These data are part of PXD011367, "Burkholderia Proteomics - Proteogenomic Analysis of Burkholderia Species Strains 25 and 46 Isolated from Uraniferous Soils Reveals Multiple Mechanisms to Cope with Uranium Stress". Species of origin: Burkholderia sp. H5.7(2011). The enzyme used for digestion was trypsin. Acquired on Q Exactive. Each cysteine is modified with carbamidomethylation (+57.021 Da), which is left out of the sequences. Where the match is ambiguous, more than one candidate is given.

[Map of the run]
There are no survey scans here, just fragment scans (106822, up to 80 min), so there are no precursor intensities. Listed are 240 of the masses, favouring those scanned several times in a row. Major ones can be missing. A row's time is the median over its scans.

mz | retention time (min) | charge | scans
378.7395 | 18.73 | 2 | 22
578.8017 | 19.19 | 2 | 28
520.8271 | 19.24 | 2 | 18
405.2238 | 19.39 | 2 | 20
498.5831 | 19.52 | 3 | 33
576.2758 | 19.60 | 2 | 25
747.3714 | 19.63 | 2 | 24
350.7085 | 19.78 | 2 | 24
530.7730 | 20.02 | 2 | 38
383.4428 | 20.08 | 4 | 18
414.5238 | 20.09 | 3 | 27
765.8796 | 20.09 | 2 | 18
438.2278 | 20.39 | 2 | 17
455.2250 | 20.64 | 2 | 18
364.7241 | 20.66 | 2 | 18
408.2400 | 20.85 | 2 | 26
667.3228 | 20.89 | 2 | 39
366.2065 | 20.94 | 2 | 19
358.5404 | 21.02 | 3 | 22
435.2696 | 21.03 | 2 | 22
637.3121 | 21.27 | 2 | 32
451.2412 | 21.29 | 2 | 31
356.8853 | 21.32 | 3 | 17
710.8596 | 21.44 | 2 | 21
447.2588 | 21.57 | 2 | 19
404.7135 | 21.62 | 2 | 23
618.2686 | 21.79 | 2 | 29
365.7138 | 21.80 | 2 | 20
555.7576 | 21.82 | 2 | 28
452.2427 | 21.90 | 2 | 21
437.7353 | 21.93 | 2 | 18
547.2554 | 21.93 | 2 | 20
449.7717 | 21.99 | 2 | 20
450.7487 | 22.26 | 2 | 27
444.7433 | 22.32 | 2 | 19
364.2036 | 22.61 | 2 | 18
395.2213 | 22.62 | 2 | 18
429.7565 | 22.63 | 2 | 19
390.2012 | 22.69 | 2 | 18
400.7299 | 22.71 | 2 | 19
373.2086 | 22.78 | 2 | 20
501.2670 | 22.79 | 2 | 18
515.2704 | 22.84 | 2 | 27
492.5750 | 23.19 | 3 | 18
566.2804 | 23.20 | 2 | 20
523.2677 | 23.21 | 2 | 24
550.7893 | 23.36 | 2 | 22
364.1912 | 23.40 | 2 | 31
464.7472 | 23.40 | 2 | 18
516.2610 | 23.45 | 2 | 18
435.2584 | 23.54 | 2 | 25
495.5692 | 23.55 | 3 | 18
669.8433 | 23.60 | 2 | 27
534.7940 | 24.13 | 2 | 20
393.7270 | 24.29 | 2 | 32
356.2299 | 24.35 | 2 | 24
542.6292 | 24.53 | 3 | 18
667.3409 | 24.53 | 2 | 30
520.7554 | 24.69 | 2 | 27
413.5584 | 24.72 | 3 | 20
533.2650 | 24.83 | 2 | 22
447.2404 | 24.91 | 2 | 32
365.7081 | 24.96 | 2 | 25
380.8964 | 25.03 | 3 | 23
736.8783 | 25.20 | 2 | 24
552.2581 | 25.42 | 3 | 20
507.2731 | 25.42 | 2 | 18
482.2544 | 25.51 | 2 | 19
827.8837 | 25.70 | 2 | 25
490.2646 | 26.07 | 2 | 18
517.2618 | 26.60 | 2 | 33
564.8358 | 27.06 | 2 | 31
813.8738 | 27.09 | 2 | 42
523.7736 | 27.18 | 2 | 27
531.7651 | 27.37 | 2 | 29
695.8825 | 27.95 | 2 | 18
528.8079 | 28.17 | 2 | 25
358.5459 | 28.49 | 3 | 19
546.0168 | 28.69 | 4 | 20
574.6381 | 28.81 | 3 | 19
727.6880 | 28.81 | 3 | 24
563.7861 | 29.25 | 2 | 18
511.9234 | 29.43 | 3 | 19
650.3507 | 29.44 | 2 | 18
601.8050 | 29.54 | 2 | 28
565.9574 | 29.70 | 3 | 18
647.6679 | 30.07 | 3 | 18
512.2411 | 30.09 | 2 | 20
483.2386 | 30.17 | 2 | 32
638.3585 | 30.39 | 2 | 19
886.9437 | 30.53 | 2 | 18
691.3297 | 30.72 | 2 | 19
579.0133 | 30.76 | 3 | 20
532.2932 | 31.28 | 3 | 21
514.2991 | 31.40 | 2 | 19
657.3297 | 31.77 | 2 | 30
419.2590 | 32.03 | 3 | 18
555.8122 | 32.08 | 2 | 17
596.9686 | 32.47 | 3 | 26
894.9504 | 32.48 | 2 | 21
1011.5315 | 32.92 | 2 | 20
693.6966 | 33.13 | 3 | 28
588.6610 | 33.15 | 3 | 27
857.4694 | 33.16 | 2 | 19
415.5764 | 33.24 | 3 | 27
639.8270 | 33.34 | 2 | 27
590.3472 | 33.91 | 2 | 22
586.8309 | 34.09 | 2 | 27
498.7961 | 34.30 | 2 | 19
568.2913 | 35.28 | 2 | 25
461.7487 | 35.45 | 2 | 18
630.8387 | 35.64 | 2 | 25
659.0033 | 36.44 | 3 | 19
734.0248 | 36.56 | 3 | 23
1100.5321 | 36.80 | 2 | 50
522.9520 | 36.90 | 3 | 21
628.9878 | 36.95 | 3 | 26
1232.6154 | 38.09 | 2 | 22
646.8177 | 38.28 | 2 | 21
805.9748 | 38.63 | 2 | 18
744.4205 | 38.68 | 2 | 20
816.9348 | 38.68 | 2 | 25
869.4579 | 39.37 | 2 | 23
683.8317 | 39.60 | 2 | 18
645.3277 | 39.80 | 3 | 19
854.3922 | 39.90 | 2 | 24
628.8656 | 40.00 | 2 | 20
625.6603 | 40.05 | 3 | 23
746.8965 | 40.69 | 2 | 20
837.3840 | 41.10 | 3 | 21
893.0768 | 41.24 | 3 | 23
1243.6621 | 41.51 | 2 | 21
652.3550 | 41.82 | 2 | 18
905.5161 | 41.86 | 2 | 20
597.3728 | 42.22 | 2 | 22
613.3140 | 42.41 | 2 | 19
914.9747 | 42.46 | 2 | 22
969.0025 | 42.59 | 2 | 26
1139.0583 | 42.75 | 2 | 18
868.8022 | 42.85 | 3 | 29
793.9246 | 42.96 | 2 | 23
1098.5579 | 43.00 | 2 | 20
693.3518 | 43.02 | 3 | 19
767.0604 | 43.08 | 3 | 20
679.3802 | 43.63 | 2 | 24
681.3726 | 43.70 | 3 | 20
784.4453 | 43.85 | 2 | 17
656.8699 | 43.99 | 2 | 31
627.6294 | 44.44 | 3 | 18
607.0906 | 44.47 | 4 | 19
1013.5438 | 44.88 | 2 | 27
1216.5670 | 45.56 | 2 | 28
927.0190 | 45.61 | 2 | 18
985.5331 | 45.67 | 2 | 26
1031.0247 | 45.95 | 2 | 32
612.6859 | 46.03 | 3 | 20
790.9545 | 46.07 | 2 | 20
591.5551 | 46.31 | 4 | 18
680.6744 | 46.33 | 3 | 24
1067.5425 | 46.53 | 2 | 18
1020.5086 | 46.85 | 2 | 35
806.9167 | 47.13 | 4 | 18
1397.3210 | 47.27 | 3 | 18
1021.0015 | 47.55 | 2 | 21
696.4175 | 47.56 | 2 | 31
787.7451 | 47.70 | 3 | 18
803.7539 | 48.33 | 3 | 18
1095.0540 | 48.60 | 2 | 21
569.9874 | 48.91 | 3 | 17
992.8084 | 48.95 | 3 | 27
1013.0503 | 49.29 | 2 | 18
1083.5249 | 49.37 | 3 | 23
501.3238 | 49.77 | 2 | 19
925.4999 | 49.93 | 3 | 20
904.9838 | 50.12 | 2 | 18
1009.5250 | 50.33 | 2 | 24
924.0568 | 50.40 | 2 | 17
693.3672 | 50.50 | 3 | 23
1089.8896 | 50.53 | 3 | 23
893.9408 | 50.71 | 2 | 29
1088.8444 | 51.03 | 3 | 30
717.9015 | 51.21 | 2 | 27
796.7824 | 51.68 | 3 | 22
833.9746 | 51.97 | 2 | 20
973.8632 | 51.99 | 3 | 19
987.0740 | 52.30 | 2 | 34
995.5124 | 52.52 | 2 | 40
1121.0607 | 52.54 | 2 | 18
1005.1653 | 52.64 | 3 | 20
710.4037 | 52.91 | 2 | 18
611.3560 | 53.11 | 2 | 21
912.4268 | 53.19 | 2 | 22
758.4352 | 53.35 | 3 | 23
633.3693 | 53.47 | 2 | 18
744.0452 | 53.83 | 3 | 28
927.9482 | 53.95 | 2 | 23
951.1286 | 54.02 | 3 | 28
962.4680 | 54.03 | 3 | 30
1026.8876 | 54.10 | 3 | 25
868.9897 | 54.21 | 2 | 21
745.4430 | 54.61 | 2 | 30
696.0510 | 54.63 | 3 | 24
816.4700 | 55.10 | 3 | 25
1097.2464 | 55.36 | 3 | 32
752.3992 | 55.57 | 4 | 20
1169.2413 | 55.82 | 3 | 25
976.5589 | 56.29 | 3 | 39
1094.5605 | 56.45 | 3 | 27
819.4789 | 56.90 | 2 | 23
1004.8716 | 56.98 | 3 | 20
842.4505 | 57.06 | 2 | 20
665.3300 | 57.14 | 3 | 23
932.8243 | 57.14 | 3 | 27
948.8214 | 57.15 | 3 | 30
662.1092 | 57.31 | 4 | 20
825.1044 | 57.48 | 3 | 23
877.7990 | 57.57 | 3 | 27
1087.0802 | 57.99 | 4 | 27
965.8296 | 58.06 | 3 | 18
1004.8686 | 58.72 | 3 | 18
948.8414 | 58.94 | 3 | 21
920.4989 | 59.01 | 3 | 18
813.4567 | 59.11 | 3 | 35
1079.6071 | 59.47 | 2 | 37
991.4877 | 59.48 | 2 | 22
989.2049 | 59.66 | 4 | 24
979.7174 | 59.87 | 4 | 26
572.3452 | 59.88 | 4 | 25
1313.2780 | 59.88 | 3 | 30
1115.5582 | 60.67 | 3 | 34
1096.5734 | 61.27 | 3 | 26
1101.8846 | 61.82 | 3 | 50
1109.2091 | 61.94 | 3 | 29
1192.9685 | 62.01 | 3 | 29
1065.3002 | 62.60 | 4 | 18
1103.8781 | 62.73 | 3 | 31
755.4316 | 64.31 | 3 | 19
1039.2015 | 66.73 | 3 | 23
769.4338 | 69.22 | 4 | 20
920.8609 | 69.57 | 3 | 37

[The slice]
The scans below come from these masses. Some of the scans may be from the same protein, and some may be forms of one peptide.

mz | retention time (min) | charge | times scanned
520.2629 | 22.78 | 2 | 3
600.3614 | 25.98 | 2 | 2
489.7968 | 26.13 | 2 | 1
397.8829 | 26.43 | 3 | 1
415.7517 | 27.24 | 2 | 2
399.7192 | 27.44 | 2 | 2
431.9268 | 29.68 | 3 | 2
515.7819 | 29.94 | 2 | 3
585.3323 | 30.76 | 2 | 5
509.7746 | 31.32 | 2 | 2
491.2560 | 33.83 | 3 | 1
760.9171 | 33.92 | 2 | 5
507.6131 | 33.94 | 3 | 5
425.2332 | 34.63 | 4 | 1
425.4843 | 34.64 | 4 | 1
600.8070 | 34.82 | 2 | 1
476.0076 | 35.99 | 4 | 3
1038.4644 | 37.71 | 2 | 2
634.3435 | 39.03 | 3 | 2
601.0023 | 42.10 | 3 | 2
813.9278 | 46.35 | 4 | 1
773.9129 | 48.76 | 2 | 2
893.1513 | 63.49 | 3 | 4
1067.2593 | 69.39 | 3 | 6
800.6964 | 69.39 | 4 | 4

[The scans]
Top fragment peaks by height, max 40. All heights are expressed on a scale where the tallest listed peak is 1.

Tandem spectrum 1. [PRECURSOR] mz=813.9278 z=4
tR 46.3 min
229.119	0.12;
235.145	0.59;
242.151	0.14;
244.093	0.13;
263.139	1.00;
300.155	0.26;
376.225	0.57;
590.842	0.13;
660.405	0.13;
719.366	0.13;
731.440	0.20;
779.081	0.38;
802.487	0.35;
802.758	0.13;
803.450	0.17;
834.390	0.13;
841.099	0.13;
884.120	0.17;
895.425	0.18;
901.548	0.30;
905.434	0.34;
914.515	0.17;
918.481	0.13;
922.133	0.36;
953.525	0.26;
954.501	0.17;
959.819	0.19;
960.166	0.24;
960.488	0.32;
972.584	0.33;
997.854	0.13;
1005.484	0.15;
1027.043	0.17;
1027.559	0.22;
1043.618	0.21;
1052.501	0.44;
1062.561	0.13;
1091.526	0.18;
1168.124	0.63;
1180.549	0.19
Hits: {"VYLINEDAPNAFATGRNPEHAAVAATTGILR": "very strong, 99%"}
Source protein: Protease HtpX homolog (htpX, A0A0J5X129, Burkholderia cepacia)
Ion assignments: 660.405 is y(6) | 731.440 is y(7) | 802.487 is y(8) | 901.548 is y(9) | 972.584 is y(10) | 1043.618 is y(11) | 590.842 is y(12)++ | 953.525 is y(19)++ | 1027.043 is y(20)++ | 1062.561 is y(21)++ | 1168.124 is y(23)++ | 779.081 is y(23)+++ | 802.758 is y(24)+++ | 841.099 is y(25)+++ | 884.120 is y(26)+++ | 922.133 is y(27)+++ | 959.819 is y(28)+++ | 263.139 is b(2) | 376.225 is b(3) | 235.145 is a(2) | 242.151 is int(AAV) | 244.093 is int(NE)

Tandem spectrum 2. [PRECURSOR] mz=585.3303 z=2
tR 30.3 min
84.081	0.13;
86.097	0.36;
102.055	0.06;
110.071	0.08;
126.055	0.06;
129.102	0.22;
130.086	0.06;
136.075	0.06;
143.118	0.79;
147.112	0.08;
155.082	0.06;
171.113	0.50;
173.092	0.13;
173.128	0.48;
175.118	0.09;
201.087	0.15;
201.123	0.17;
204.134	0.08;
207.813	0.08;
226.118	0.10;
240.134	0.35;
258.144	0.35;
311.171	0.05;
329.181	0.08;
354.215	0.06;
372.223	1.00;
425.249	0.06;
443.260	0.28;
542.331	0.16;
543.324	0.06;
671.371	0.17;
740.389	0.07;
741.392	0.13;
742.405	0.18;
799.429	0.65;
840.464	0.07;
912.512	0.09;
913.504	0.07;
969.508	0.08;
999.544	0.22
Hits: {"AVSLGAEVAPGAK": "very strong, 99%"}
Source protein: General secretion pathway protein GspC (BGV66_28405, A0A119ITA0, Burkholderia ubonensis)
Ion assignments: 147.112 is y(1) | 372.223 is y(4) | 443.260 is y(5) | 542.331 is y(6) | 671.371 is y(7) | 742.405 is y(8) | 799.429 is y(9) | 912.512 is y(10) | 999.544 is y(11) | 171.113 is b(2) | 258.144 is b(3) | 129.102 is y(1)-H2O | 130.086 is y(1)-NH3 | 201.123 is y(2)-NH3 | 354.215 is y(4)-H2O | 240.134 is b(3)-H2O | 143.118 is a(2) | 155.082 is int(PG) | 173.092 is int(AE-CO) | 201.087 is int(AE) | 226.118 is int(APG) | 329.181 is int(SLGA) | 84.081 is imm(K-NH3) | 86.097 is imm(L/I) | 102.055 is imm(E)

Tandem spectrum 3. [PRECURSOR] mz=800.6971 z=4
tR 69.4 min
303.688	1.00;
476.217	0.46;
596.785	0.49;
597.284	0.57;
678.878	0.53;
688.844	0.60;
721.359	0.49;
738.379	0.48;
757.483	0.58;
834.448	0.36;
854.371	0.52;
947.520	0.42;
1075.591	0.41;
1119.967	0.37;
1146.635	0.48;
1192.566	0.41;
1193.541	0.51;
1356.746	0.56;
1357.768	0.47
Hits: {"DENGRPANPIAGIAVALLAPIAGALIQM[Oxidation]AISR": "strong, 90%"}
Source protein: Protease HtpX homolog (htpX, A0A0J5X129, Burkholderia cepacia)
Ion assignments: 721.359 is y(6) | 834.448 is y(7) | 947.520 is y(8) | 1075.591 is y(10) | 1146.635 is y(11) | 1356.746 is y(13) | 678.878 is y(13)++ | 854.371 is b(8) | 476.217 is b(9)++ | 1192.566 is b(12) | 596.785 is b(12)++ | 688.844 is b(14)++ | 738.379 is b(15)++ | 597.284 is b(12)++ isotope

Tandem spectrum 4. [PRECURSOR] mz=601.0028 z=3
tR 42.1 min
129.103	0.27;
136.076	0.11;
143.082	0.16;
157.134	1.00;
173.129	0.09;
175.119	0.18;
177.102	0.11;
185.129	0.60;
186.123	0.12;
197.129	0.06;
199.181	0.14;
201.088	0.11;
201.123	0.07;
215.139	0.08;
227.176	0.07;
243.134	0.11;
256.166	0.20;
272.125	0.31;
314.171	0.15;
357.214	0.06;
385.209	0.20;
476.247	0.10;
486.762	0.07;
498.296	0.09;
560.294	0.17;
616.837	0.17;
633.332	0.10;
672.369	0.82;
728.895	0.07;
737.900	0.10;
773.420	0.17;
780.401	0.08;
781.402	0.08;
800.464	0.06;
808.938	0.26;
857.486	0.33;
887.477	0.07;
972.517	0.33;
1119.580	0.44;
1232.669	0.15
Hits: {"ALAAEILFEGKP[Oxidation]VAAER": "very weak, 10%", "AIAAEILFEGKP[Oxidation]VAAER": "very weak, 10%", "AIAAELLFEGKP[Oxidation]VAAER": "very weak, 10%"}
Leucine and isoleucine cannot be told apart here.
Source protein: Enoyl-CoA hydratase/isomerase family protein (DM43_5038, A0AA88Z768, Burkholderia cepacia), if the peptide is right
Ion assignments, taking the likeliest candidate: 175.119 is y(1) | 972.517 is y(9) | 486.762 is y(9)++ | 1119.580 is y(10) | 560.294 is y(10)++ | 1232.669 is y(11) | 616.837 is y(11)++ | 737.900 is y(13)++ | 773.420 is y(14)++ | 808.938 is y(15)++ | 185.129 is b(2) | 256.166 is b(3) | 728.895 is y(13)-H2O++ | 157.134 is a(2) | 143.082 is int(AA) | 186.123 is int(GK) | 199.181 is int(IL-CO) | 201.088 is int(AE) | 215.139 is int(EI-CO) | 227.176 is int(IL) | 243.134 is int(EI) | 272.125 is int(AAE) | 314.171 is int(AEI) | 385.209 is int(LAAE)

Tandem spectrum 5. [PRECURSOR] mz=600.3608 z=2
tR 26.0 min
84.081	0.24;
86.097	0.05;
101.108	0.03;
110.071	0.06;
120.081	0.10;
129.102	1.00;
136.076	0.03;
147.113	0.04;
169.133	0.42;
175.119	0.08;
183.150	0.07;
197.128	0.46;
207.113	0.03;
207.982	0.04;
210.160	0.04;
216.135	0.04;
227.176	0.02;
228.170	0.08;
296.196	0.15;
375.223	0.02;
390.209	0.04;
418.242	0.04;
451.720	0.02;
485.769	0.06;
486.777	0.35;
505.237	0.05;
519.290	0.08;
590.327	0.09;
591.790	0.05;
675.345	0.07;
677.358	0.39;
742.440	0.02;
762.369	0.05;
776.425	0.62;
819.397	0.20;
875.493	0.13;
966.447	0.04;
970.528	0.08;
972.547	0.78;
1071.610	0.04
Hits: {"KVPVVSATGSVR": "very strong, 99%"}
Source protein: Aldehyde dehydrogenase family protein (DM43_25, A0AA88Z190, Burkholderia cepacia)
Ion assignments: 175.119 is y(1) | 418.242 is y(4) | 519.290 is y(5) | 590.327 is y(6) | 677.358 is y(7) | 776.425 is y(8) | 875.493 is y(9) | 972.547 is y(10) | 486.777 is y(10)++ | 1071.610 is y(11) | 228.170 is b(2) | 210.160 is b(2)-H2O | 101.108 is a(1) | 169.133 is int(VP-CO) | 197.128 is int(VP) | 296.196 is int(VPV) | 84.081 is imm(K-NH3)

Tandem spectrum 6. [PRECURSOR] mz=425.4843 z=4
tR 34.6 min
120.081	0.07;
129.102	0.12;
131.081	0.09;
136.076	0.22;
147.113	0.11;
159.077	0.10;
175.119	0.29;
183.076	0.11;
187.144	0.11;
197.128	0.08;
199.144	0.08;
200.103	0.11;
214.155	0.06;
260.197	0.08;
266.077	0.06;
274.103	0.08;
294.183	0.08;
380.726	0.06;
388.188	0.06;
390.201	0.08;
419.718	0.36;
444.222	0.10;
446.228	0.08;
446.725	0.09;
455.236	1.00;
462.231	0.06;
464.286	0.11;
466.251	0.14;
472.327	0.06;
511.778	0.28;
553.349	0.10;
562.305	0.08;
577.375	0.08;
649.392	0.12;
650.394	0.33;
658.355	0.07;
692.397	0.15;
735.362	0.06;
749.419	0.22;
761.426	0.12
Hits: {"QLYGLTIASERPGHR via the M+1 peak": "very strong, 99%"}
Source protein: Aldehyde dehydrogenase family protein (DM43_25, A0AA88Z190, Burkholderia cepacia)
Ion assignments: 175.119 is y(1) | 466.251 is y(4) | 419.718 is y(7)++ | 455.236 is y(8)++ | 511.778 is y(9)++ | 562.305 is y(10)++ | 462.231 is b(4) | 446.228 is y(8)-H2O++ | 446.725 is y(8)-NH3++ | 388.188 is b(3)-NH3 | 444.222 is b(4)-H2O | 658.355 is b(6)-H2O | 214.155 is a(2) | 131.081 is int(AS-CO) | 159.077 is int(AS) | 136.076 is imm(Y)

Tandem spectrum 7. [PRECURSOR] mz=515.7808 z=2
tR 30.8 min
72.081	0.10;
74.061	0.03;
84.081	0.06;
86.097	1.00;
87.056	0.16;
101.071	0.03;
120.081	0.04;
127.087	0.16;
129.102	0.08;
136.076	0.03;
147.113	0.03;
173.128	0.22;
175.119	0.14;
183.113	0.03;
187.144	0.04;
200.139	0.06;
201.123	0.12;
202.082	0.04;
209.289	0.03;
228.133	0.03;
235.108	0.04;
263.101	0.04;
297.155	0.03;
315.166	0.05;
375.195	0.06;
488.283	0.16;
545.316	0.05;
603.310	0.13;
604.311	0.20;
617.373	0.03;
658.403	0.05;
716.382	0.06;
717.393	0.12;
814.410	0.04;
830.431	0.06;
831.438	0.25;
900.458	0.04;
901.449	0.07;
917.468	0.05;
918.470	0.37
Hits: {"ISNLDLAER": "very strong, 99%"}
Source protein: AsnC family transcriptional regulator (BGV66_15520, A0A107UYK9, Burkholderia ubonensis)
Ion assignments: 175.119 is y(1) | 375.195 is y(3) | 488.283 is y(4) | 603.310 is y(5) | 830.431 is y(7) | 917.468 is y(8) | 201.123 is b(2) | 315.166 is b(3) | 183.113 is b(2)-H2O | 297.155 is b(3)-H2O | 173.128 is a(2) | 200.139 is int(NL-CO) | 202.082 is int(SN) | 228.133 is int(NL) | 86.097 is imm(L/I) | 87.056 is imm(N)

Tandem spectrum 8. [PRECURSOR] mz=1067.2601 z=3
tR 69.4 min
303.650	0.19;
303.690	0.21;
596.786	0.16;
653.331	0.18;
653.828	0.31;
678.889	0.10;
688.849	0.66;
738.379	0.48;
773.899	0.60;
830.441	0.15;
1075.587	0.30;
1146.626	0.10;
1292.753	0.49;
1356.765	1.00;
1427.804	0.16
Same neutral mass as scan 3, in a different charge state and at about the same time. Recurring here: that scan's b(12)++, b(14)++, b(15)++, y(10), y(11), y(13) and y(13)++.
Hits: {"DENGRPANPIAGIAVALLAPIAGALIQM[Oxidation]AISR": "strong, 90%"}
Source protein: Protease HtpX homolog (htpX, A0A0J5X129, Burkholderia cepacia)
Ion assignments: 1075.587 is y(10) | 1146.626 is y(11) | 1356.765 is y(13) | 678.889 is y(13)++ | 1427.804 is y(14) | 596.786 is b(12)++ | 653.331 is b(13)++ | 688.849 is b(14)++ | 738.379 is b(15)++ | 773.899 is b(16)++ | 830.441 is b(17)++

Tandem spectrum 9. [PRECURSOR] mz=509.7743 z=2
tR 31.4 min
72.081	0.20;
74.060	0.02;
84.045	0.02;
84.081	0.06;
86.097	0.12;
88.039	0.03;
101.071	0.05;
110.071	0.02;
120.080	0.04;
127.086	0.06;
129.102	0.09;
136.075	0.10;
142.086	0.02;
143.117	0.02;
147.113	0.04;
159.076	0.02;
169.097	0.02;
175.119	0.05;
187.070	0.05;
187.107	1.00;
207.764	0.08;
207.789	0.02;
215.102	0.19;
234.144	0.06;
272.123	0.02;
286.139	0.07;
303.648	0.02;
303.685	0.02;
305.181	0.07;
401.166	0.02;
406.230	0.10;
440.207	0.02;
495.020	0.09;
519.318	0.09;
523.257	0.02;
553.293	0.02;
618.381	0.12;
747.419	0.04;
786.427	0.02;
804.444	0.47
Hits: {"DVGEVLTASK": "very strong, 99%"}
Source protein: Aldehyde dehydrogenase family protein (DM43_25, A0AA88Z190, Burkholderia cepacia)
Ion assignments: 147.113 is y(1) | 234.144 is y(2) | 305.181 is y(3) | 406.230 is y(4) | 519.318 is y(5) | 618.381 is y(6) | 747.419 is y(7) | 804.444 is y(8) | 215.102 is b(2) | 272.123 is b(3) | 401.166 is b(4) | 129.102 is y(1)-H2O | 786.427 is y(8)-H2O | 88.039 is a(1) | 187.107 is a(2) | 159.076 is int(AS) | 187.070 is int(GE) | 286.139 is int(VGE) | 72.081 is imm(V) | 74.060 is imm(T) | 84.045 is imm(E-H2O) | 84.081 is imm(K-NH3) | 86.097 is imm(L/I)

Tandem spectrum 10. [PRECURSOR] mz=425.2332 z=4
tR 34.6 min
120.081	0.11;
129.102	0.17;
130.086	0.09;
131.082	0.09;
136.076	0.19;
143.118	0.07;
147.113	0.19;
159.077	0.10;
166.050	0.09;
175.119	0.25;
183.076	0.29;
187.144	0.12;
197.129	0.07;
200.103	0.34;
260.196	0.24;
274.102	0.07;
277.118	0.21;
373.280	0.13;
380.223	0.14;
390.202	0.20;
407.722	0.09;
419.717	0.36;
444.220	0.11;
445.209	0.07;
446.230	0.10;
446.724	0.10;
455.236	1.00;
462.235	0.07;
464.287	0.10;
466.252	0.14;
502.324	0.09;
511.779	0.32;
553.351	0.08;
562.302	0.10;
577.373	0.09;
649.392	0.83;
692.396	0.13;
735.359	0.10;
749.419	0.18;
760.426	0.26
Hits: {"QLYGLTIASERPGHR": "very strong, 99%"}
Source protein: Aldehyde dehydrogenase family protein (DM43_25, A0AA88Z190, Burkholderia cepacia)
Ion assignments: 175.119 is y(1) | 466.252 is y(4) | 419.717 is y(7)++ | 455.236 is y(8)++ | 511.779 is y(9)++ | 562.302 is y(10)++ | 462.235 is b(4) | 446.230 is y(8)-H2O++ | 446.724 is y(8)-NH3++ | 444.220 is b(4)-H2O | 445.209 is b(4)-NH3 | 136.076 is imm(Y)
Probably co-isolated: TGDIGLFK [z=2] - 147.113 is y(1) | 159.077 is b(2) | 274.102 is b(3) | 464.287 is y(4) | 577.373 is y(5) | 692.396 is y(6) | 749.419 is y(7)

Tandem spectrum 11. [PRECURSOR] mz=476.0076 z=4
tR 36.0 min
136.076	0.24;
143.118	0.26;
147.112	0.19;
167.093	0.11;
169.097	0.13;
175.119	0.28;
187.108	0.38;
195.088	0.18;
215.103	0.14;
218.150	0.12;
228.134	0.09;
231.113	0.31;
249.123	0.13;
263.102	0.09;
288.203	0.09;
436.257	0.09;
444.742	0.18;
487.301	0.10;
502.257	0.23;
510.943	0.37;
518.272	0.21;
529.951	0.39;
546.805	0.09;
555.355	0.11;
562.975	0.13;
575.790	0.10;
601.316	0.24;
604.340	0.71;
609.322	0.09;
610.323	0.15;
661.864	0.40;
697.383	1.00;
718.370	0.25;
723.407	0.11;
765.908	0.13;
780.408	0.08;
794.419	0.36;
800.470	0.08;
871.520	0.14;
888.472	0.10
Hits: {"VDVGHADAYYVRPAIVR": "very strong, 99%"}
Source protein: Aldehyde dehydrogenase family protein (DM43_25, A0AA88Z190, Burkholderia cepacia)
Ion assignments: 175.119 is y(1) | 487.301 is y(8)++ | 661.864 is y(11)++ | 697.383 is y(12)++ | 765.908 is y(13)++ | 510.943 is y(13)+++ | 794.419 is y(14)++ | 529.951 is y(14)+++ | 562.975 is y(15)+++ | 601.316 is y(16)+++ | 215.103 is b(2) | 187.108 is a(2) | 167.093 is int(GH-CO) | 169.097 is int(PA) | 195.088 is int(GH) | 136.076 is imm(Y)

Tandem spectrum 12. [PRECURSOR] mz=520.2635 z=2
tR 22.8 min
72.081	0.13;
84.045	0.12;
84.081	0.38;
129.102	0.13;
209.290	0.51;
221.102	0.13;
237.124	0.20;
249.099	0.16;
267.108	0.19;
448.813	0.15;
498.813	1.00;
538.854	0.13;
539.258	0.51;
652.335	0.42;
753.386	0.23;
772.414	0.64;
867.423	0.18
Hits: {"ATNTINYSR": "very strong, 99%"}
Source protein: Aldehyde dehydrogenase family protein (DM43_25, A0AA88Z190, Burkholderia cepacia)
Ion assignments: 539.258 is y(4) | 652.335 is y(5) | 753.386 is y(6) | 867.423 is y(7)

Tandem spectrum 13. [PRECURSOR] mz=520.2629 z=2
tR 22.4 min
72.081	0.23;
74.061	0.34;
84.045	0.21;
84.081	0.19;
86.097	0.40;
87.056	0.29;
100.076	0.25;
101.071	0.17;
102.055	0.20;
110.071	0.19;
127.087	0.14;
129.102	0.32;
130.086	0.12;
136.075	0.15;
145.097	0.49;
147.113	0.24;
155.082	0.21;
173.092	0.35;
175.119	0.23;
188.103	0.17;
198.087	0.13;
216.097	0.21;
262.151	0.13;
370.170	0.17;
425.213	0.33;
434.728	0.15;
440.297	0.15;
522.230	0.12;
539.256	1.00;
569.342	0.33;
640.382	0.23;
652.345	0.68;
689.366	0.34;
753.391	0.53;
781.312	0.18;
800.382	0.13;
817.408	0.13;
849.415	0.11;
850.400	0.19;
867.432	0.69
Same precursor as scan 12 and at about the same time. The peaks in common include scan 12's y(4), y(5), y(6) and y(7).
Hits: {"ATNTINYSR": "very strong, 99%"}
Source protein: Aldehyde dehydrogenase family protein (DM43_25, A0AA88Z190, Burkholderia cepacia)
Ion assignments: 175.119 is y(1) | 262.151 is y(2) | 425.213 is y(3) | 539.256 is y(4) | 652.345 is y(5) | 753.391 is y(6) | 867.432 is y(7) | 173.092 is b(2) | 522.230 is y(4)-NH3 | 849.415 is y(7)-H2O | 850.400 is y(7)-NH3 | 155.082 is b(2)-H2O | 370.170 is b(4)-H2O | 145.097 is a(2) | 188.103 is int(TN-CO) | 198.087 is int(TN-H2O) | 216.097 is int(TN) | 74.061 is imm(T) | 86.097 is imm(L/I) | 87.056 is imm(N) | 136.075 is imm(Y)

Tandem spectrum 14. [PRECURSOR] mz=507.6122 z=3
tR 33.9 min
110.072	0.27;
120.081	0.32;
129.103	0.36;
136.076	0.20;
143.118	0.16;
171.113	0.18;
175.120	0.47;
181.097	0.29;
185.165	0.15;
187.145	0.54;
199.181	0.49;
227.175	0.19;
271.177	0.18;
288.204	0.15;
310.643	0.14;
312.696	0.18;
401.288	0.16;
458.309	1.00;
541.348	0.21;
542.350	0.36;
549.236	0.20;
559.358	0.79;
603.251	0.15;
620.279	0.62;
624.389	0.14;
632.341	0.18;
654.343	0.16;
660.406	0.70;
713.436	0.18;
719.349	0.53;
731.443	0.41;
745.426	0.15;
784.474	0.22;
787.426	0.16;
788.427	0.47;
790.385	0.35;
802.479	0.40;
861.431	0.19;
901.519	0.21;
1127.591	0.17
Relative to scan 1, this peptide measures about 1731.87 Da lighter. Recurring here: scan 1's y(6), y(7) and y(8).
Hits: {"NPEHAAVAATTGILR": "very strong, 99%"}
Source protein: Protease HtpX homolog (htpX, A0A0J5X129, Burkholderia cepacia)
Ion assignments: 175.120 is y(1) | 288.204 is y(2) | 401.288 is y(3) | 458.309 is y(4) | 559.358 is y(5) | 660.406 is y(6) | 731.443 is y(7) | 802.479 is y(8) | 620.279 is b(6) | 310.643 is b(6)++ | 719.349 is b(7) | 790.385 is b(8) | 861.431 is b(9) | 271.177 is y(2)-NH3 | 541.348 is y(5)-H2O | 713.436 is y(7)-H2O | 784.474 is y(8)-H2O | 603.251 is b(6)-NH3 | 143.118 is int(AV-CO) | 171.113 is int(AV) | 199.181 is int(IL-CO) | 227.175 is int(IL) | 110.072 is imm(H)

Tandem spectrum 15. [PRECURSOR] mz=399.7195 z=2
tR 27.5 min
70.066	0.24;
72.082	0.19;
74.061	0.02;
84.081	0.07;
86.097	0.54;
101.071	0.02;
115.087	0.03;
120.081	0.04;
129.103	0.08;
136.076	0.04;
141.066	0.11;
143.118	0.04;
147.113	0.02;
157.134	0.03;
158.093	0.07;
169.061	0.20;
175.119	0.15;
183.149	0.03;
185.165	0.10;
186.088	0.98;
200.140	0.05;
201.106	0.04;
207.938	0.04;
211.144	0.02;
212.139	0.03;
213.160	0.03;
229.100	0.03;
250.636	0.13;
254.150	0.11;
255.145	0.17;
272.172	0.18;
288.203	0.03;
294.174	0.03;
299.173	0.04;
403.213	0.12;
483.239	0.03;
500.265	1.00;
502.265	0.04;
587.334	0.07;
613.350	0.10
Hits: {"ANLPMPR": "strong, 95%"}
Source protein: Protease HtpX homolog (htpX, A0A0J5X129, Burkholderia cepacia)
Ion assignments: 175.119 is y(1) | 272.172 is y(2) | 403.213 is y(3) | 500.265 is y(4) | 250.636 is y(4)++ | 613.350 is y(5) | 186.088 is b(2) | 299.173 is b(3) | 255.145 is y(2)-NH3 | 483.239 is y(4)-NH3 | 169.061 is b(2)-NH3 | 158.093 is a(2) | 183.149 is int(LP-CO) | 201.106 is int(PM-CO) | 211.144 is int(LP) | 229.100 is int(PM) | 70.066 is imm(P) | 86.097 is imm(L/I)

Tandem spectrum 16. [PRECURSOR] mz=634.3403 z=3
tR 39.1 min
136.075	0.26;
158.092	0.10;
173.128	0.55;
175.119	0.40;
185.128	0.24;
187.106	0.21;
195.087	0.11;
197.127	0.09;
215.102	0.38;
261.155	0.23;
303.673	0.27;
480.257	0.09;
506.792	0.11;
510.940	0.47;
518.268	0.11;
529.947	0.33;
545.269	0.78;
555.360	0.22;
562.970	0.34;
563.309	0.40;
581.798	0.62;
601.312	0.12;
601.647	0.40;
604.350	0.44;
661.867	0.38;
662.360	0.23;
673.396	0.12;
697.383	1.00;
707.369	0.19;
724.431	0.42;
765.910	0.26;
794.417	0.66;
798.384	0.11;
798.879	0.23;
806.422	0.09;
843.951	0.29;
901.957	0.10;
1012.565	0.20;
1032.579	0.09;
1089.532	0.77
Same neutral mass as scan 11, at another charge, but 3 min later. The peaks in common include scan 11's y(1), y(11)++, y(12)++, y(13)++, y(14)++, y(14)+++, y(15)+++ and y(16)+++.
Hits: {"VDVGHADAYYVRPAIVR": "very strong, 99%"}
Source protein: Aldehyde dehydrogenase family protein (DM43_25, A0AA88Z190, Burkholderia cepacia)
Ion assignments: 175.119 is y(1) | 555.360 is y(5) | 604.350 is y(10)++ | 661.867 is y(11)++ | 697.383 is y(12)++ | 765.910 is y(13)++ | 794.417 is y(14)++ | 529.947 is y(14)+++ | 843.951 is y(15)++ | 562.970 is y(15)+++ | 601.312 is y(16)+++ | 215.102 is b(2) | 158.092 is y(1)-NH3 | 187.106 is a(2) | 136.075 is imm(Y) | 563.309 is y(15)+++ isotope

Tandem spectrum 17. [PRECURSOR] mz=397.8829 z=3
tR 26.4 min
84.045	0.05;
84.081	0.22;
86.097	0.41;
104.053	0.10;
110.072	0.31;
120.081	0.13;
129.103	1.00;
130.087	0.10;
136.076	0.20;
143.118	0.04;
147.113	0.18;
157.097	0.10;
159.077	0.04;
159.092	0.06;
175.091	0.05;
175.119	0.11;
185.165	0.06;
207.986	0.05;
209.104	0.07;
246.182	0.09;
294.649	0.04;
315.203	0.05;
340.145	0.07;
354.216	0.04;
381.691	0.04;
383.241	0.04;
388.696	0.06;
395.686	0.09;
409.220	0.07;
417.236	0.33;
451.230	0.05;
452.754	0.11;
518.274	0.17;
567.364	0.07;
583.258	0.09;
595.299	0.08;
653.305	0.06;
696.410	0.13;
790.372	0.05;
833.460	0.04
Hits: {"GVMAHELAHVK": "very strong, 99%"}
Source protein: Protease HtpX homolog (htpX, A0A0J5X129, Burkholderia cepacia)
Ion assignments: 147.113 is y(1) | 246.182 is y(2) | 383.241 is y(3) | 567.364 is y(5) | 696.410 is y(6) | 833.460 is y(7) | 417.236 is y(7)++ | 452.754 is y(8)++ | 518.274 is y(9)++ | 157.097 is b(2) | 130.087 is y(1)-NH3 | 129.103 is a(2) | 209.104 is int(AH) | 340.145 is int(MAH) | 451.230 is int(AHEL) | 84.045 is imm(E-H2O) | 84.081 is imm(K-NH3) | 86.097 is imm(L/I) | 104.053 is imm(M) | 110.072 is imm(H)

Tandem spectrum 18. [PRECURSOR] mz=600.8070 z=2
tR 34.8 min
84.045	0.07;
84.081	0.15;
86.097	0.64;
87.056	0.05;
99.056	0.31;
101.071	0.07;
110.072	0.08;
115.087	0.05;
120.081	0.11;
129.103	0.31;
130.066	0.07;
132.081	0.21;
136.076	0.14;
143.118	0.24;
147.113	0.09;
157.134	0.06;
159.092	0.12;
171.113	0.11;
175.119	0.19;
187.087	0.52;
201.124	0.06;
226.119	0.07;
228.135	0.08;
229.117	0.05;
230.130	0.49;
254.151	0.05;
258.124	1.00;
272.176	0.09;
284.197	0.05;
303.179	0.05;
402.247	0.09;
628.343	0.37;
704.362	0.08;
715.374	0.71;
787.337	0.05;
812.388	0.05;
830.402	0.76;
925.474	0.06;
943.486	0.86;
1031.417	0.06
Hits: {"AWLDSPEVQR": "very strong, 99%"}
Source protein: 2-hydroxychromene-2-carboxylate isomerase (WT26_33975, A0A1B4Q3H5, Burkholderia cepacia)
Ion assignments: 175.119 is y(1) | 303.179 is y(2) | 402.247 is y(3) | 628.343 is y(5) | 715.374 is y(6) | 830.402 is y(7) | 943.486 is y(8) | 258.124 is b(2) | 812.388 is y(7)-H2O | 925.474 is y(8)-H2O | 230.130 is a(2) | 201.124 is int(LD-CO) | 228.135 is int(VQ) | 229.117 is int(LD) | 84.045 is imm(E-H2O) | 86.097 is imm(L/I) | 101.071 is imm(Q) | 159.092 is imm(W)

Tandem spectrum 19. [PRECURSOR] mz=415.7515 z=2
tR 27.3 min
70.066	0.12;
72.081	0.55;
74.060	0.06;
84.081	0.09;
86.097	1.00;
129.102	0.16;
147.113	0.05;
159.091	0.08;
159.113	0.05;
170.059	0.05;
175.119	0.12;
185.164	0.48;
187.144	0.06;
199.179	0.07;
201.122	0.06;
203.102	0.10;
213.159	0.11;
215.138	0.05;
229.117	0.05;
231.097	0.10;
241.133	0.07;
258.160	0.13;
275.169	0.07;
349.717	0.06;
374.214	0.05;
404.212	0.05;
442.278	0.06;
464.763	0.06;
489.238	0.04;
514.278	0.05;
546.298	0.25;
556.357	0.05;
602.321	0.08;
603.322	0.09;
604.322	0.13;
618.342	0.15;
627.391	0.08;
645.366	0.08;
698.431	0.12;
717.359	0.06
Hits: {"LVTLEAGK": "weak, 55%"}
Source protein: Aldehyde dehydrogenase family protein (DM43_25, A0AA88Z190, Burkholderia cepacia), if the peptide is right
Ion assignments: 147.113 is y(1) | 275.169 is y(3) | 404.212 is y(4) | 618.342 is y(6) | 213.159 is b(2) | 129.102 is y(1)-H2O | 185.164 is a(2) | 187.144 is int(TL-CO) | 201.122 is int(VT) | 215.138 is int(TL) | 72.081 is imm(V) | 74.060 is imm(T) | 84.081 is imm(K-NH3) | 86.097 is imm(L/I)

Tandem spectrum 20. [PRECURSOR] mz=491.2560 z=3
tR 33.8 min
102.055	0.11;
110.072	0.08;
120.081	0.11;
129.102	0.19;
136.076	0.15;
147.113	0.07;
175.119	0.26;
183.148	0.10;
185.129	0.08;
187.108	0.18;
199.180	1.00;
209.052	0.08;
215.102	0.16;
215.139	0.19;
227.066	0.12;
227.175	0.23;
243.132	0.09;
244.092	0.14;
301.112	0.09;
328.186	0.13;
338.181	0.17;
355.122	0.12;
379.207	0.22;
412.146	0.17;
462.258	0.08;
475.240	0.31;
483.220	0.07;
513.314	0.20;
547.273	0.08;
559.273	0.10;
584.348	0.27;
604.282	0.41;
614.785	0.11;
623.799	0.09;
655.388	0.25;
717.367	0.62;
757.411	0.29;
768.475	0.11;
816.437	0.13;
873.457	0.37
Hits: {"LLEDQGVIEHYR": "very strong, 99%"}
Source protein: AsnC family transcriptional regulator (BGV66_15520, A0A107UYK9, Burkholderia ubonensis)
Ion assignments: 175.119 is y(1) | 338.181 is y(2) | 475.240 is y(3) | 604.282 is y(4) | 717.367 is y(5) | 816.437 is y(6) | 873.457 is y(7) | 227.175 is b(2) | 614.785 is y(10)-NH3++ | 199.180 is a(2) | 215.139 is int(LE-CO) | 243.132 is int(LE) | 244.092 is int(DQ) | 301.112 is int(DQG) | 102.055 is imm(E) | 110.072 is imm(H) | 136.076 is imm(Y)

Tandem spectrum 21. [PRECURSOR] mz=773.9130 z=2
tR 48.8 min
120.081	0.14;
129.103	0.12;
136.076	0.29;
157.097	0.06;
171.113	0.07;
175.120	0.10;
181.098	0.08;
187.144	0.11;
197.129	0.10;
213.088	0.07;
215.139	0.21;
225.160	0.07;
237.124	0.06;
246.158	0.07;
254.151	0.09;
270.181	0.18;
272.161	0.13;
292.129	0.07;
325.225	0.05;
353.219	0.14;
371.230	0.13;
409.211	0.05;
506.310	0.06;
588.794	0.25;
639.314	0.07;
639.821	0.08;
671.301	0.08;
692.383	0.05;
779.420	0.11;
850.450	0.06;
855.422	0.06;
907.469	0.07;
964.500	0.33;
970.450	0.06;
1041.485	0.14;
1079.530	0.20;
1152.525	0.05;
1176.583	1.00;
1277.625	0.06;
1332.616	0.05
Hits: none found

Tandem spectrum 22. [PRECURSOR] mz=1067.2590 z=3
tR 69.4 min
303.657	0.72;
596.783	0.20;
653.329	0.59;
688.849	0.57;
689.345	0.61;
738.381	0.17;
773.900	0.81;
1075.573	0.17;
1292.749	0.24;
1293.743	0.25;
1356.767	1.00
Same precursor as scan 8 and at about the same time. The peaks in common include scan 8's b(12)++, b(13)++, b(14)++, b(15)++, b(16)++ and y(13).
Hits: {"DENGRPANPIAGIAVALLAPIAGALIQM[Oxidation]AISR": "weak, 60%"}
Source protein: Protease HtpX homolog (htpX, A0A0J5X129, Burkholderia cepacia), if the peptide is right
Ion assignments: 1356.767 is y(13) | 596.783 is b(12)++ | 653.329 is b(13)++ | 688.849 is b(14)++ | 738.381 is b(15)++ | 773.900 is b(16)++ | 689.345 is b(14)++ isotope

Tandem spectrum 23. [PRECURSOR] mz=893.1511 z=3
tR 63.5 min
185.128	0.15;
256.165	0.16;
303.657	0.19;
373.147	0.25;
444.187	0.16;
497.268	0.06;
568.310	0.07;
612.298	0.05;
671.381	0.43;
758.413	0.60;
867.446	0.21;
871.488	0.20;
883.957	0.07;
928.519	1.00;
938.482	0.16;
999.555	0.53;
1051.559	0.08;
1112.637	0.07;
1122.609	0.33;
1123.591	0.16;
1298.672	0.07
Hits: {"LAAPGSALGDALAWADALAAISPNALTR": "strong, 90%"}
Source protein: Enoyl-CoA hydratase/isomerase family protein (DM43_5038, A0AA88Z768, Burkholderia cepacia)
Ion assignments: 671.381 is y(6) | 758.413 is y(7) | 871.488 is y(8) | 185.128 is b(2) | 256.165 is b(3) | 497.268 is b(6) | 568.310 is b(7) | 373.147 is int(WAD) | 444.187 is int(AWAD)

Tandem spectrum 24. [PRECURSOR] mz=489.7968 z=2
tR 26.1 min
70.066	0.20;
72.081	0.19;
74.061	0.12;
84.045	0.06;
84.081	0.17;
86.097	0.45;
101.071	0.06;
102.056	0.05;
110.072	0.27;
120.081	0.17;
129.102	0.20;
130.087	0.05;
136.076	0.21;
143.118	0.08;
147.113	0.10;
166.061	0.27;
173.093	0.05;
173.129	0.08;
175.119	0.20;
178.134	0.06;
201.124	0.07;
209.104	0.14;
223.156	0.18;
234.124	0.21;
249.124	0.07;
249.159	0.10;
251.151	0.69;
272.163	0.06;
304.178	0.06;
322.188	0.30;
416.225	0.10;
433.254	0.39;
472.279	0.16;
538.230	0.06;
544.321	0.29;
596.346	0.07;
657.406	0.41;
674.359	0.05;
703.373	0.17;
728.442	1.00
Hits: {"LHALGVVNR": "very strong, 99%"}
Source protein: Enoyl-CoA hydratase/isomerase family protein (DM43_5038, A0AA88Z768, Burkholderia cepacia)
Ion assignments: 175.119 is y(1) | 544.321 is y(5) | 657.406 is y(6) | 728.442 is y(7) | 433.254 is y(8)++ | 251.151 is b(2) | 322.188 is b(3) | 304.178 is b(3)-H2O | 223.156 is a(2) | 209.104 is int(HA) | 72.081 is imm(V) | 86.097 is imm(L/I) | 110.072 is imm(H)

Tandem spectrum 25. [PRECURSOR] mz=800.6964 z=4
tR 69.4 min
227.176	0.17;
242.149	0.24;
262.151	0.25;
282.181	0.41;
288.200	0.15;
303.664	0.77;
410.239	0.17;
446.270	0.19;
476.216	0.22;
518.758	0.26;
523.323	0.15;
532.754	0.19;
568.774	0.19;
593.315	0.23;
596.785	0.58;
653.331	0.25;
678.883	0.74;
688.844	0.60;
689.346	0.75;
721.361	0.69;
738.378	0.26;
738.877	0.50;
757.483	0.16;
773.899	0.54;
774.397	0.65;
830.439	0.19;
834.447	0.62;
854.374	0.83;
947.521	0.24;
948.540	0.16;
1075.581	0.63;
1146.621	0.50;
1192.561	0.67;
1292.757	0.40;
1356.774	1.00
Same neutral mass as scan 8, at another charge and at about the same time. Shared peaks include that scan's b(14)++, b(15)++, b(16)++, b(17)++, y(10), y(11), y(13) and y(13)++.
Hits: {"DENGRPANPIAGIAVALLAPIAGALIQM[Oxidation]AISR": "very strong, 99%"}
Source protein: Protease HtpX homolog (htpX, A0A0J5X129, Burkholderia cepacia)
Ion assignments: 262.151 is y(2) | 446.270 is y(4) | 721.361 is y(6) | 834.447 is y(7) | 947.521 is y(8) | 1075.581 is y(10) | 1146.621 is y(11) | 1356.774 is y(13) | 678.883 is y(13)++ | 854.374 is b(8) | 476.216 is b(9)++ | 532.754 is b(10)++ | 1192.561 is b(12) | 596.785 is b(12)++ | 653.331 is b(13)++ | 688.844 is b(14)++ | 738.378 is b(15)++ | 773.899 is b(16)++ | 830.439 is b(17)++ | 1292.757 is y(13)-CH4SO | 227.176 is int(LL) | 242.149 is int(IQ) | 282.181 is int(PIA) | 410.239 is int(PIAGA) | 523.323 is int(PIAGIA) | 689.346 is b(14)++ isotope | 774.397 is b(16)++ isotope

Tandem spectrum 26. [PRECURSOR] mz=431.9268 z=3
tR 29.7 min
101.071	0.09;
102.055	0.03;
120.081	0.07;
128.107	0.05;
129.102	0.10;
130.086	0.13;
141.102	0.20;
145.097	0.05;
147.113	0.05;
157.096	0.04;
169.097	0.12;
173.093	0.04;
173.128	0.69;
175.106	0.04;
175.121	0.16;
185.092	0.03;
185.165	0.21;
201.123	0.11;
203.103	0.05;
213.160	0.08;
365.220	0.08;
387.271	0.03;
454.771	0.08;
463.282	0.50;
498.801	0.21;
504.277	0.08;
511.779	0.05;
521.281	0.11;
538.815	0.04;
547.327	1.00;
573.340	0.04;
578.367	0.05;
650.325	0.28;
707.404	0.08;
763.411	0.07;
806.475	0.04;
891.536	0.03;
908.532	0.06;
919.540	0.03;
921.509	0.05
Hits: {"TVPAPVRGELVR": "very strong, 99%"}
Source protein: Aldehyde dehydrogenase family protein (DM43_25, A0AA88Z190, Burkholderia cepacia)
Ion assignments: 175.121 is y(1) | 387.271 is y(3) | 573.340 is y(5) | 365.220 is y(6)++ | 463.282 is y(8)++ | 498.801 is y(9)++ | 547.327 is y(10)++ | 201.123 is b(2) | 908.532 is y(8)-NH3 | 454.771 is y(8)-NH3++ | 538.815 is y(10)-NH3++ | 173.128 is a(2) | 141.102 is int(PA-CO) | 169.097 is int(PA) | 185.165 is int(LV-CO) | 213.160 is int(LV) | 102.055 is imm(E)

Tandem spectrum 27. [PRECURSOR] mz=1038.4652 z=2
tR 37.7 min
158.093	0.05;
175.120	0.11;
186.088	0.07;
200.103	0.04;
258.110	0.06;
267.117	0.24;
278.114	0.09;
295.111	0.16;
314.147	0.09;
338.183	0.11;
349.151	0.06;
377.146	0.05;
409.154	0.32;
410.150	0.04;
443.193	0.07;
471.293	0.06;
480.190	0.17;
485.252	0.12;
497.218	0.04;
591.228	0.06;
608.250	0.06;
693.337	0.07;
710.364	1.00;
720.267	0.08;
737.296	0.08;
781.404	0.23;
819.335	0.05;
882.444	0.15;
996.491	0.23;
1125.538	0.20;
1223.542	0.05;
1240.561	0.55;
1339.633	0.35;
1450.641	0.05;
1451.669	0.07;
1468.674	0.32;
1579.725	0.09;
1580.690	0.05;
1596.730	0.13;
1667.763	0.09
Hits: {"MYNAQEVDENTAPQFYR": "very strong, 99%"}
Source protein: Protease HtpX homolog (htpX, A0A0J5X129, Burkholderia cepacia)
Ion assignments: 175.120 is y(1) | 338.183 is y(2) | 485.252 is y(3) | 710.364 is y(5) | 781.404 is y(6) | 882.444 is y(7) | 996.491 is y(8) | 1125.538 is y(9) | 1240.561 is y(10) | 1339.633 is y(11) | 1468.674 is y(12) | 1596.730 is y(13) | 1667.763 is y(14) | 295.111 is b(2) | 409.154 is b(3) | 480.190 is b(4) | 608.250 is b(5) | 737.296 is b(6) | 158.093 is y(1)-NH3 | 693.337 is y(5)-NH3 | 1223.542 is y(10)-NH3 | 591.228 is b(5)-NH3 | 720.267 is b(6)-NH3 | 819.335 is b(7)-NH3 | 267.117 is a(2) | 186.088 is int(NA) | 200.103 is int(AQ) | 258.110 is int(QE) | 278.114 is int(YN) | 314.147 is int(NAQ) | 349.151 is int(YNA) | 443.193 is int(NAQE)

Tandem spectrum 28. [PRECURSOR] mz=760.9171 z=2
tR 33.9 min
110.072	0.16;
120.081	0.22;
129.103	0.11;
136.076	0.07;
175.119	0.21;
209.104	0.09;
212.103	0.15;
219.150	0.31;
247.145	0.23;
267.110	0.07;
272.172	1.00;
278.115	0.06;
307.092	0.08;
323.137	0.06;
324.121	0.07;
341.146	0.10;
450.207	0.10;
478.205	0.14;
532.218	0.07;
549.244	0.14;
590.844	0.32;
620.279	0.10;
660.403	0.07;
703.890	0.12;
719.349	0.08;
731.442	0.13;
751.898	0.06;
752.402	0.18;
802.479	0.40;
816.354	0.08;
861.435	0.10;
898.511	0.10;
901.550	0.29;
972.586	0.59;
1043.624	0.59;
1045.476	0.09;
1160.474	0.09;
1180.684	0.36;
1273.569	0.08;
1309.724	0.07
Same neutral mass as scan 14, in a different charge state and at about the same time. Recurring here: that scan's b(6), b(7), y(1), y(6), y(7) and y(8).
Hits: {"NPEHAAVAATTGILR": "very strong, 99%"}
Source protein: Protease HtpX homolog (htpX, A0A0J5X129, Burkholderia cepacia)
Ion assignments: 175.119 is y(1) | 660.403 is y(6) | 731.442 is y(7) | 802.479 is y(8) | 901.550 is y(9) | 972.586 is y(10) | 1043.624 is y(11) | 1180.684 is y(12) | 590.844 is y(12)++ | 1309.724 is y(13) | 703.890 is y(14)++ | 212.103 is b(2) | 341.146 is b(3) | 478.205 is b(4) | 549.244 is b(5) | 620.279 is b(6) | 719.349 is b(7) | 323.137 is b(3)-H2O | 324.121 is b(3)-NH3 | 532.218 is b(5)-NH3 | 450.207 is a(4) | 752.402 is precursor-NH3++ | 209.104 is int(HA) | 267.110 is int(EH) | 110.072 is imm(H)

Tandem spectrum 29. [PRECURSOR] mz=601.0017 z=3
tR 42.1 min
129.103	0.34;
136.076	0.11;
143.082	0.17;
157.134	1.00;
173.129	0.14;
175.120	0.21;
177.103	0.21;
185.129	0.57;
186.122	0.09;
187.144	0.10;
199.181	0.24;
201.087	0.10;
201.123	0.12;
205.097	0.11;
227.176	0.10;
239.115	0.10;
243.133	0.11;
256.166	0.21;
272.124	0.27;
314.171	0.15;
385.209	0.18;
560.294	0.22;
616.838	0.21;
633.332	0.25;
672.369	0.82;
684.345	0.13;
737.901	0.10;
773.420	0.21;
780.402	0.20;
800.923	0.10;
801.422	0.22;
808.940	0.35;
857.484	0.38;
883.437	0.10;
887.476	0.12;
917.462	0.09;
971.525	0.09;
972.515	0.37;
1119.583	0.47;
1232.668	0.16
Hits: {"ALAAEILFEGKP[Oxidation]VAAER": "very weak, 10%", "AIAAEILFEGKP[Oxidation]VAAER": "very weak, 10%", "AIAAELLFEGKP[Oxidation]VAAER": "very weak, 10%"}
Leucine and isoleucine cannot be told apart here.
Source protein: Enoyl-CoA hydratase/isomerase family protein (DM43_5038, A0AA88Z768, Burkholderia cepacia), if the peptide is right
Ion assignments, taking the likeliest candidate: 175.120 is y(1) | 972.515 is y(9) | 1119.583 is y(10) | 560.294 is y(10)++ | 1232.668 is y(11) | 616.838 is y(11)++ | 737.901 is y(13)++ | 773.420 is y(14)++ | 808.940 is y(15)++ | 185.129 is b(2) | 256.166 is b(3) | 157.134 is a(2) | 143.082 is int(AA) | 199.181 is int(IL-CO) | 201.087 is int(AE) | 227.176 is int(IL) | 243.133 is int(EI) | 272.124 is int(AAE) | 314.171 is int(AEI) | 385.209 is int(LAAE)

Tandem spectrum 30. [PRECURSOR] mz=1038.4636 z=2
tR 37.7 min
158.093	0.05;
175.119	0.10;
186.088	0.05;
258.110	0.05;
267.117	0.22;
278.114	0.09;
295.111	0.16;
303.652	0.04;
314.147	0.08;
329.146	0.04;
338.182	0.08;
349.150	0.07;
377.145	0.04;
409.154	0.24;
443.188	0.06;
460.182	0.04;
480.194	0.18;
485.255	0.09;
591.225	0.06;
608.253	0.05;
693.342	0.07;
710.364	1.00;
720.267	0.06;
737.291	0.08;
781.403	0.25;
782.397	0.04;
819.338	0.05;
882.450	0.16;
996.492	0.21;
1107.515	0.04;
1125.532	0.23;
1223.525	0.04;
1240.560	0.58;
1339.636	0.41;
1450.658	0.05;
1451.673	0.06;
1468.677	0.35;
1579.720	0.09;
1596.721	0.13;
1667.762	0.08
The same precursor as scan 27 and at about the same time. The peaks in common include scan 27's y(7), y(8), y(9), y(10), y(11), y(12), y(13) and y(14).
Hits: {"MYNAQEVDENTAPQFYR": "very strong, 99%"}
Source protein: Protease HtpX homolog (htpX, A0A0J5X129, Burkholderia cepacia)
Ion assignments: 175.119 is y(1) | 338.182 is y(2) | 485.255 is y(3) | 710.364 is y(5) | 781.403 is y(6) | 882.450 is y(7) | 996.492 is y(8) | 1125.532 is y(9) | 1240.560 is y(10) | 1339.636 is y(11) | 1468.677 is y(12) | 1596.721 is y(13) | 1667.762 is y(14) | 295.111 is b(2) | 409.154 is b(3) | 480.194 is b(4) | 608.253 is b(5) | 737.291 is b(6) | 158.093 is y(1)-NH3 | 693.342 is y(5)-NH3 | 1107.515 is y(9)-H2O | 1223.525 is y(10)-NH3 | 1450.658 is y(12)-H2O | 1579.720 is y(13)-NH3 | 591.225 is b(5)-NH3 | 720.267 is b(6)-NH3 | 819.338 is b(7)-NH3 | 267.117 is a(2) | 186.088 is int(NA) | 258.110 is int(QE) | 278.114 is int(YN) | 314.147 is int(NAQ) | 329.146 is int(AQE) | 349.150 is int(YNA) | 443.188 is int(NAQE) | 1451.673 is y(12)-H2O isotope

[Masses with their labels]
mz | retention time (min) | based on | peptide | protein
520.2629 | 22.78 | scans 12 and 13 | ATNTINYSR | Aldehyde dehydrogenase family protein (A0AA88Z190)
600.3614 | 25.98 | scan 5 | KVPVVSATGSVR | Aldehyde dehydrogenase family protein (A0AA88Z190)
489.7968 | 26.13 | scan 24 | LHALGVVNR | Enoyl-CoA hydratase/isomerase family protein (A0AA88Z768)
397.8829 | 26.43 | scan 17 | GVMAHELAHVK | htpX
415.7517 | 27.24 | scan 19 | LVTLEAGK (uncertain) | Aldehyde dehydrogenase family protein (A0AA88Z190), if the peptide is right
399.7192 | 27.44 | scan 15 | ANLPMPR | htpX
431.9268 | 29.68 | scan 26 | TVPAPVRGELVR | Aldehyde dehydrogenase family protein (A0AA88Z190)
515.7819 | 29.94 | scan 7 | ISNLDLAER | AsnC family transcriptional regulator (A0A107UYK9)
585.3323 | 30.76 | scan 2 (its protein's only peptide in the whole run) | AVSLGAEVAPGAK | General secretion pathway protein GspC (A0A119ITA0) (rests on one peptide)
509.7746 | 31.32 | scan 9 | DVGEVLTASK | Aldehyde dehydrogenase family protein (A0AA88Z190)
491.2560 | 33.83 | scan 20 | LLEDQGVIEHYR | AsnC family transcriptional regulator (A0A107UYK9)
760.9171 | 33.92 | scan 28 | NPEHAAVAATTGILR | htpX
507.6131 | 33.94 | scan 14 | NPEHAAVAATTGILR | htpX
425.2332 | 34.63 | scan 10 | QLYGLTIASERPGHR | Aldehyde dehydrogenase family protein (A0AA88Z190)
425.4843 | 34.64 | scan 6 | QLYGLTIASERPGHR via the M+1 peak | Aldehyde dehydrogenase family protein (A0AA88Z190)
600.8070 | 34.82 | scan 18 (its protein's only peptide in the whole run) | AWLDSPEVQR | 2-hydroxychromene-2-carboxylate isomerase (A0A1B4Q3H5) (rests on one peptide)
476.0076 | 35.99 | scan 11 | VDVGHADAYYVRPAIVR | Aldehyde dehydrogenase family protein (A0AA88Z190)
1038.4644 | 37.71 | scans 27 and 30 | MYNAQEVDENTAPQFYR | htpX
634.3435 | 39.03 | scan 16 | VDVGHADAYYVRPAIVR | Aldehyde dehydrogenase family protein (A0AA88Z190)
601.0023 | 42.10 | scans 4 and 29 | ALAAEILFEGKP[Oxidation]VAAER (only a guess) | Enoyl-CoA hydratase/isomerase family protein (A0AA88Z768), if the peptide is right
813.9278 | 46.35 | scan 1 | VYLINEDAPNAFATGRNPEHAAVAATTGILR | htpX
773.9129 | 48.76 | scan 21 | unassigned | -
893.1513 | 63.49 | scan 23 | LAAPGSALGDALAWADALAAISPNALTR | Enoyl-CoA hydratase/isomerase family protein (A0AA88Z768)
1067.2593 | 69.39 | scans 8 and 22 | DENGRPANPIAGIAVALLAPIAGALIQM[Oxidation]AISR | htpX
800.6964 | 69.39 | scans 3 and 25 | DENGRPANPIAGIAVALLAPIAGALIQM[Oxidation]AISR | htpX

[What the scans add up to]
- Scans 1, 3, 8, 14, 15, 17, 25, 27, 28 and 30: 6 peptides of Protease HtpX homolog (htpX, A0A0J5X129, Burkholderia cepacia). These scans cover residues 56-72, 81-118, 127-137 and 168-199 of its 285 residues. Scan 22 may belong here too.
- Scans 5, 6, 9, 10, 11, 12, 13, 16 and 26: 6 peptides of Aldehyde dehydrogenase family protein (DM43_25, A0AA88Z190, Burkholderia cepacia). These scans cover residues 60-71, 119-133, 218-239, 363-379 and 483-491 of its 503 residues. Scan 19 may belong here too.
- Scans 7 and 20: 2 peptides of AsnC family transcriptional regulator (BGV66_15520, A0A107UYK9, Burkholderia ubonensis). These scans cover residues 23-31 and 45-56 of its 166 residues.
- Scans 23 and 24: 2 peptides of Enoyl-CoA hydratase/isomerase family protein (DM43_5038, A0AA88Z768, Burkholderia cepacia). These scans cover residues 177-213 of its 263 residues. Scans 4 and 29 may belong here too.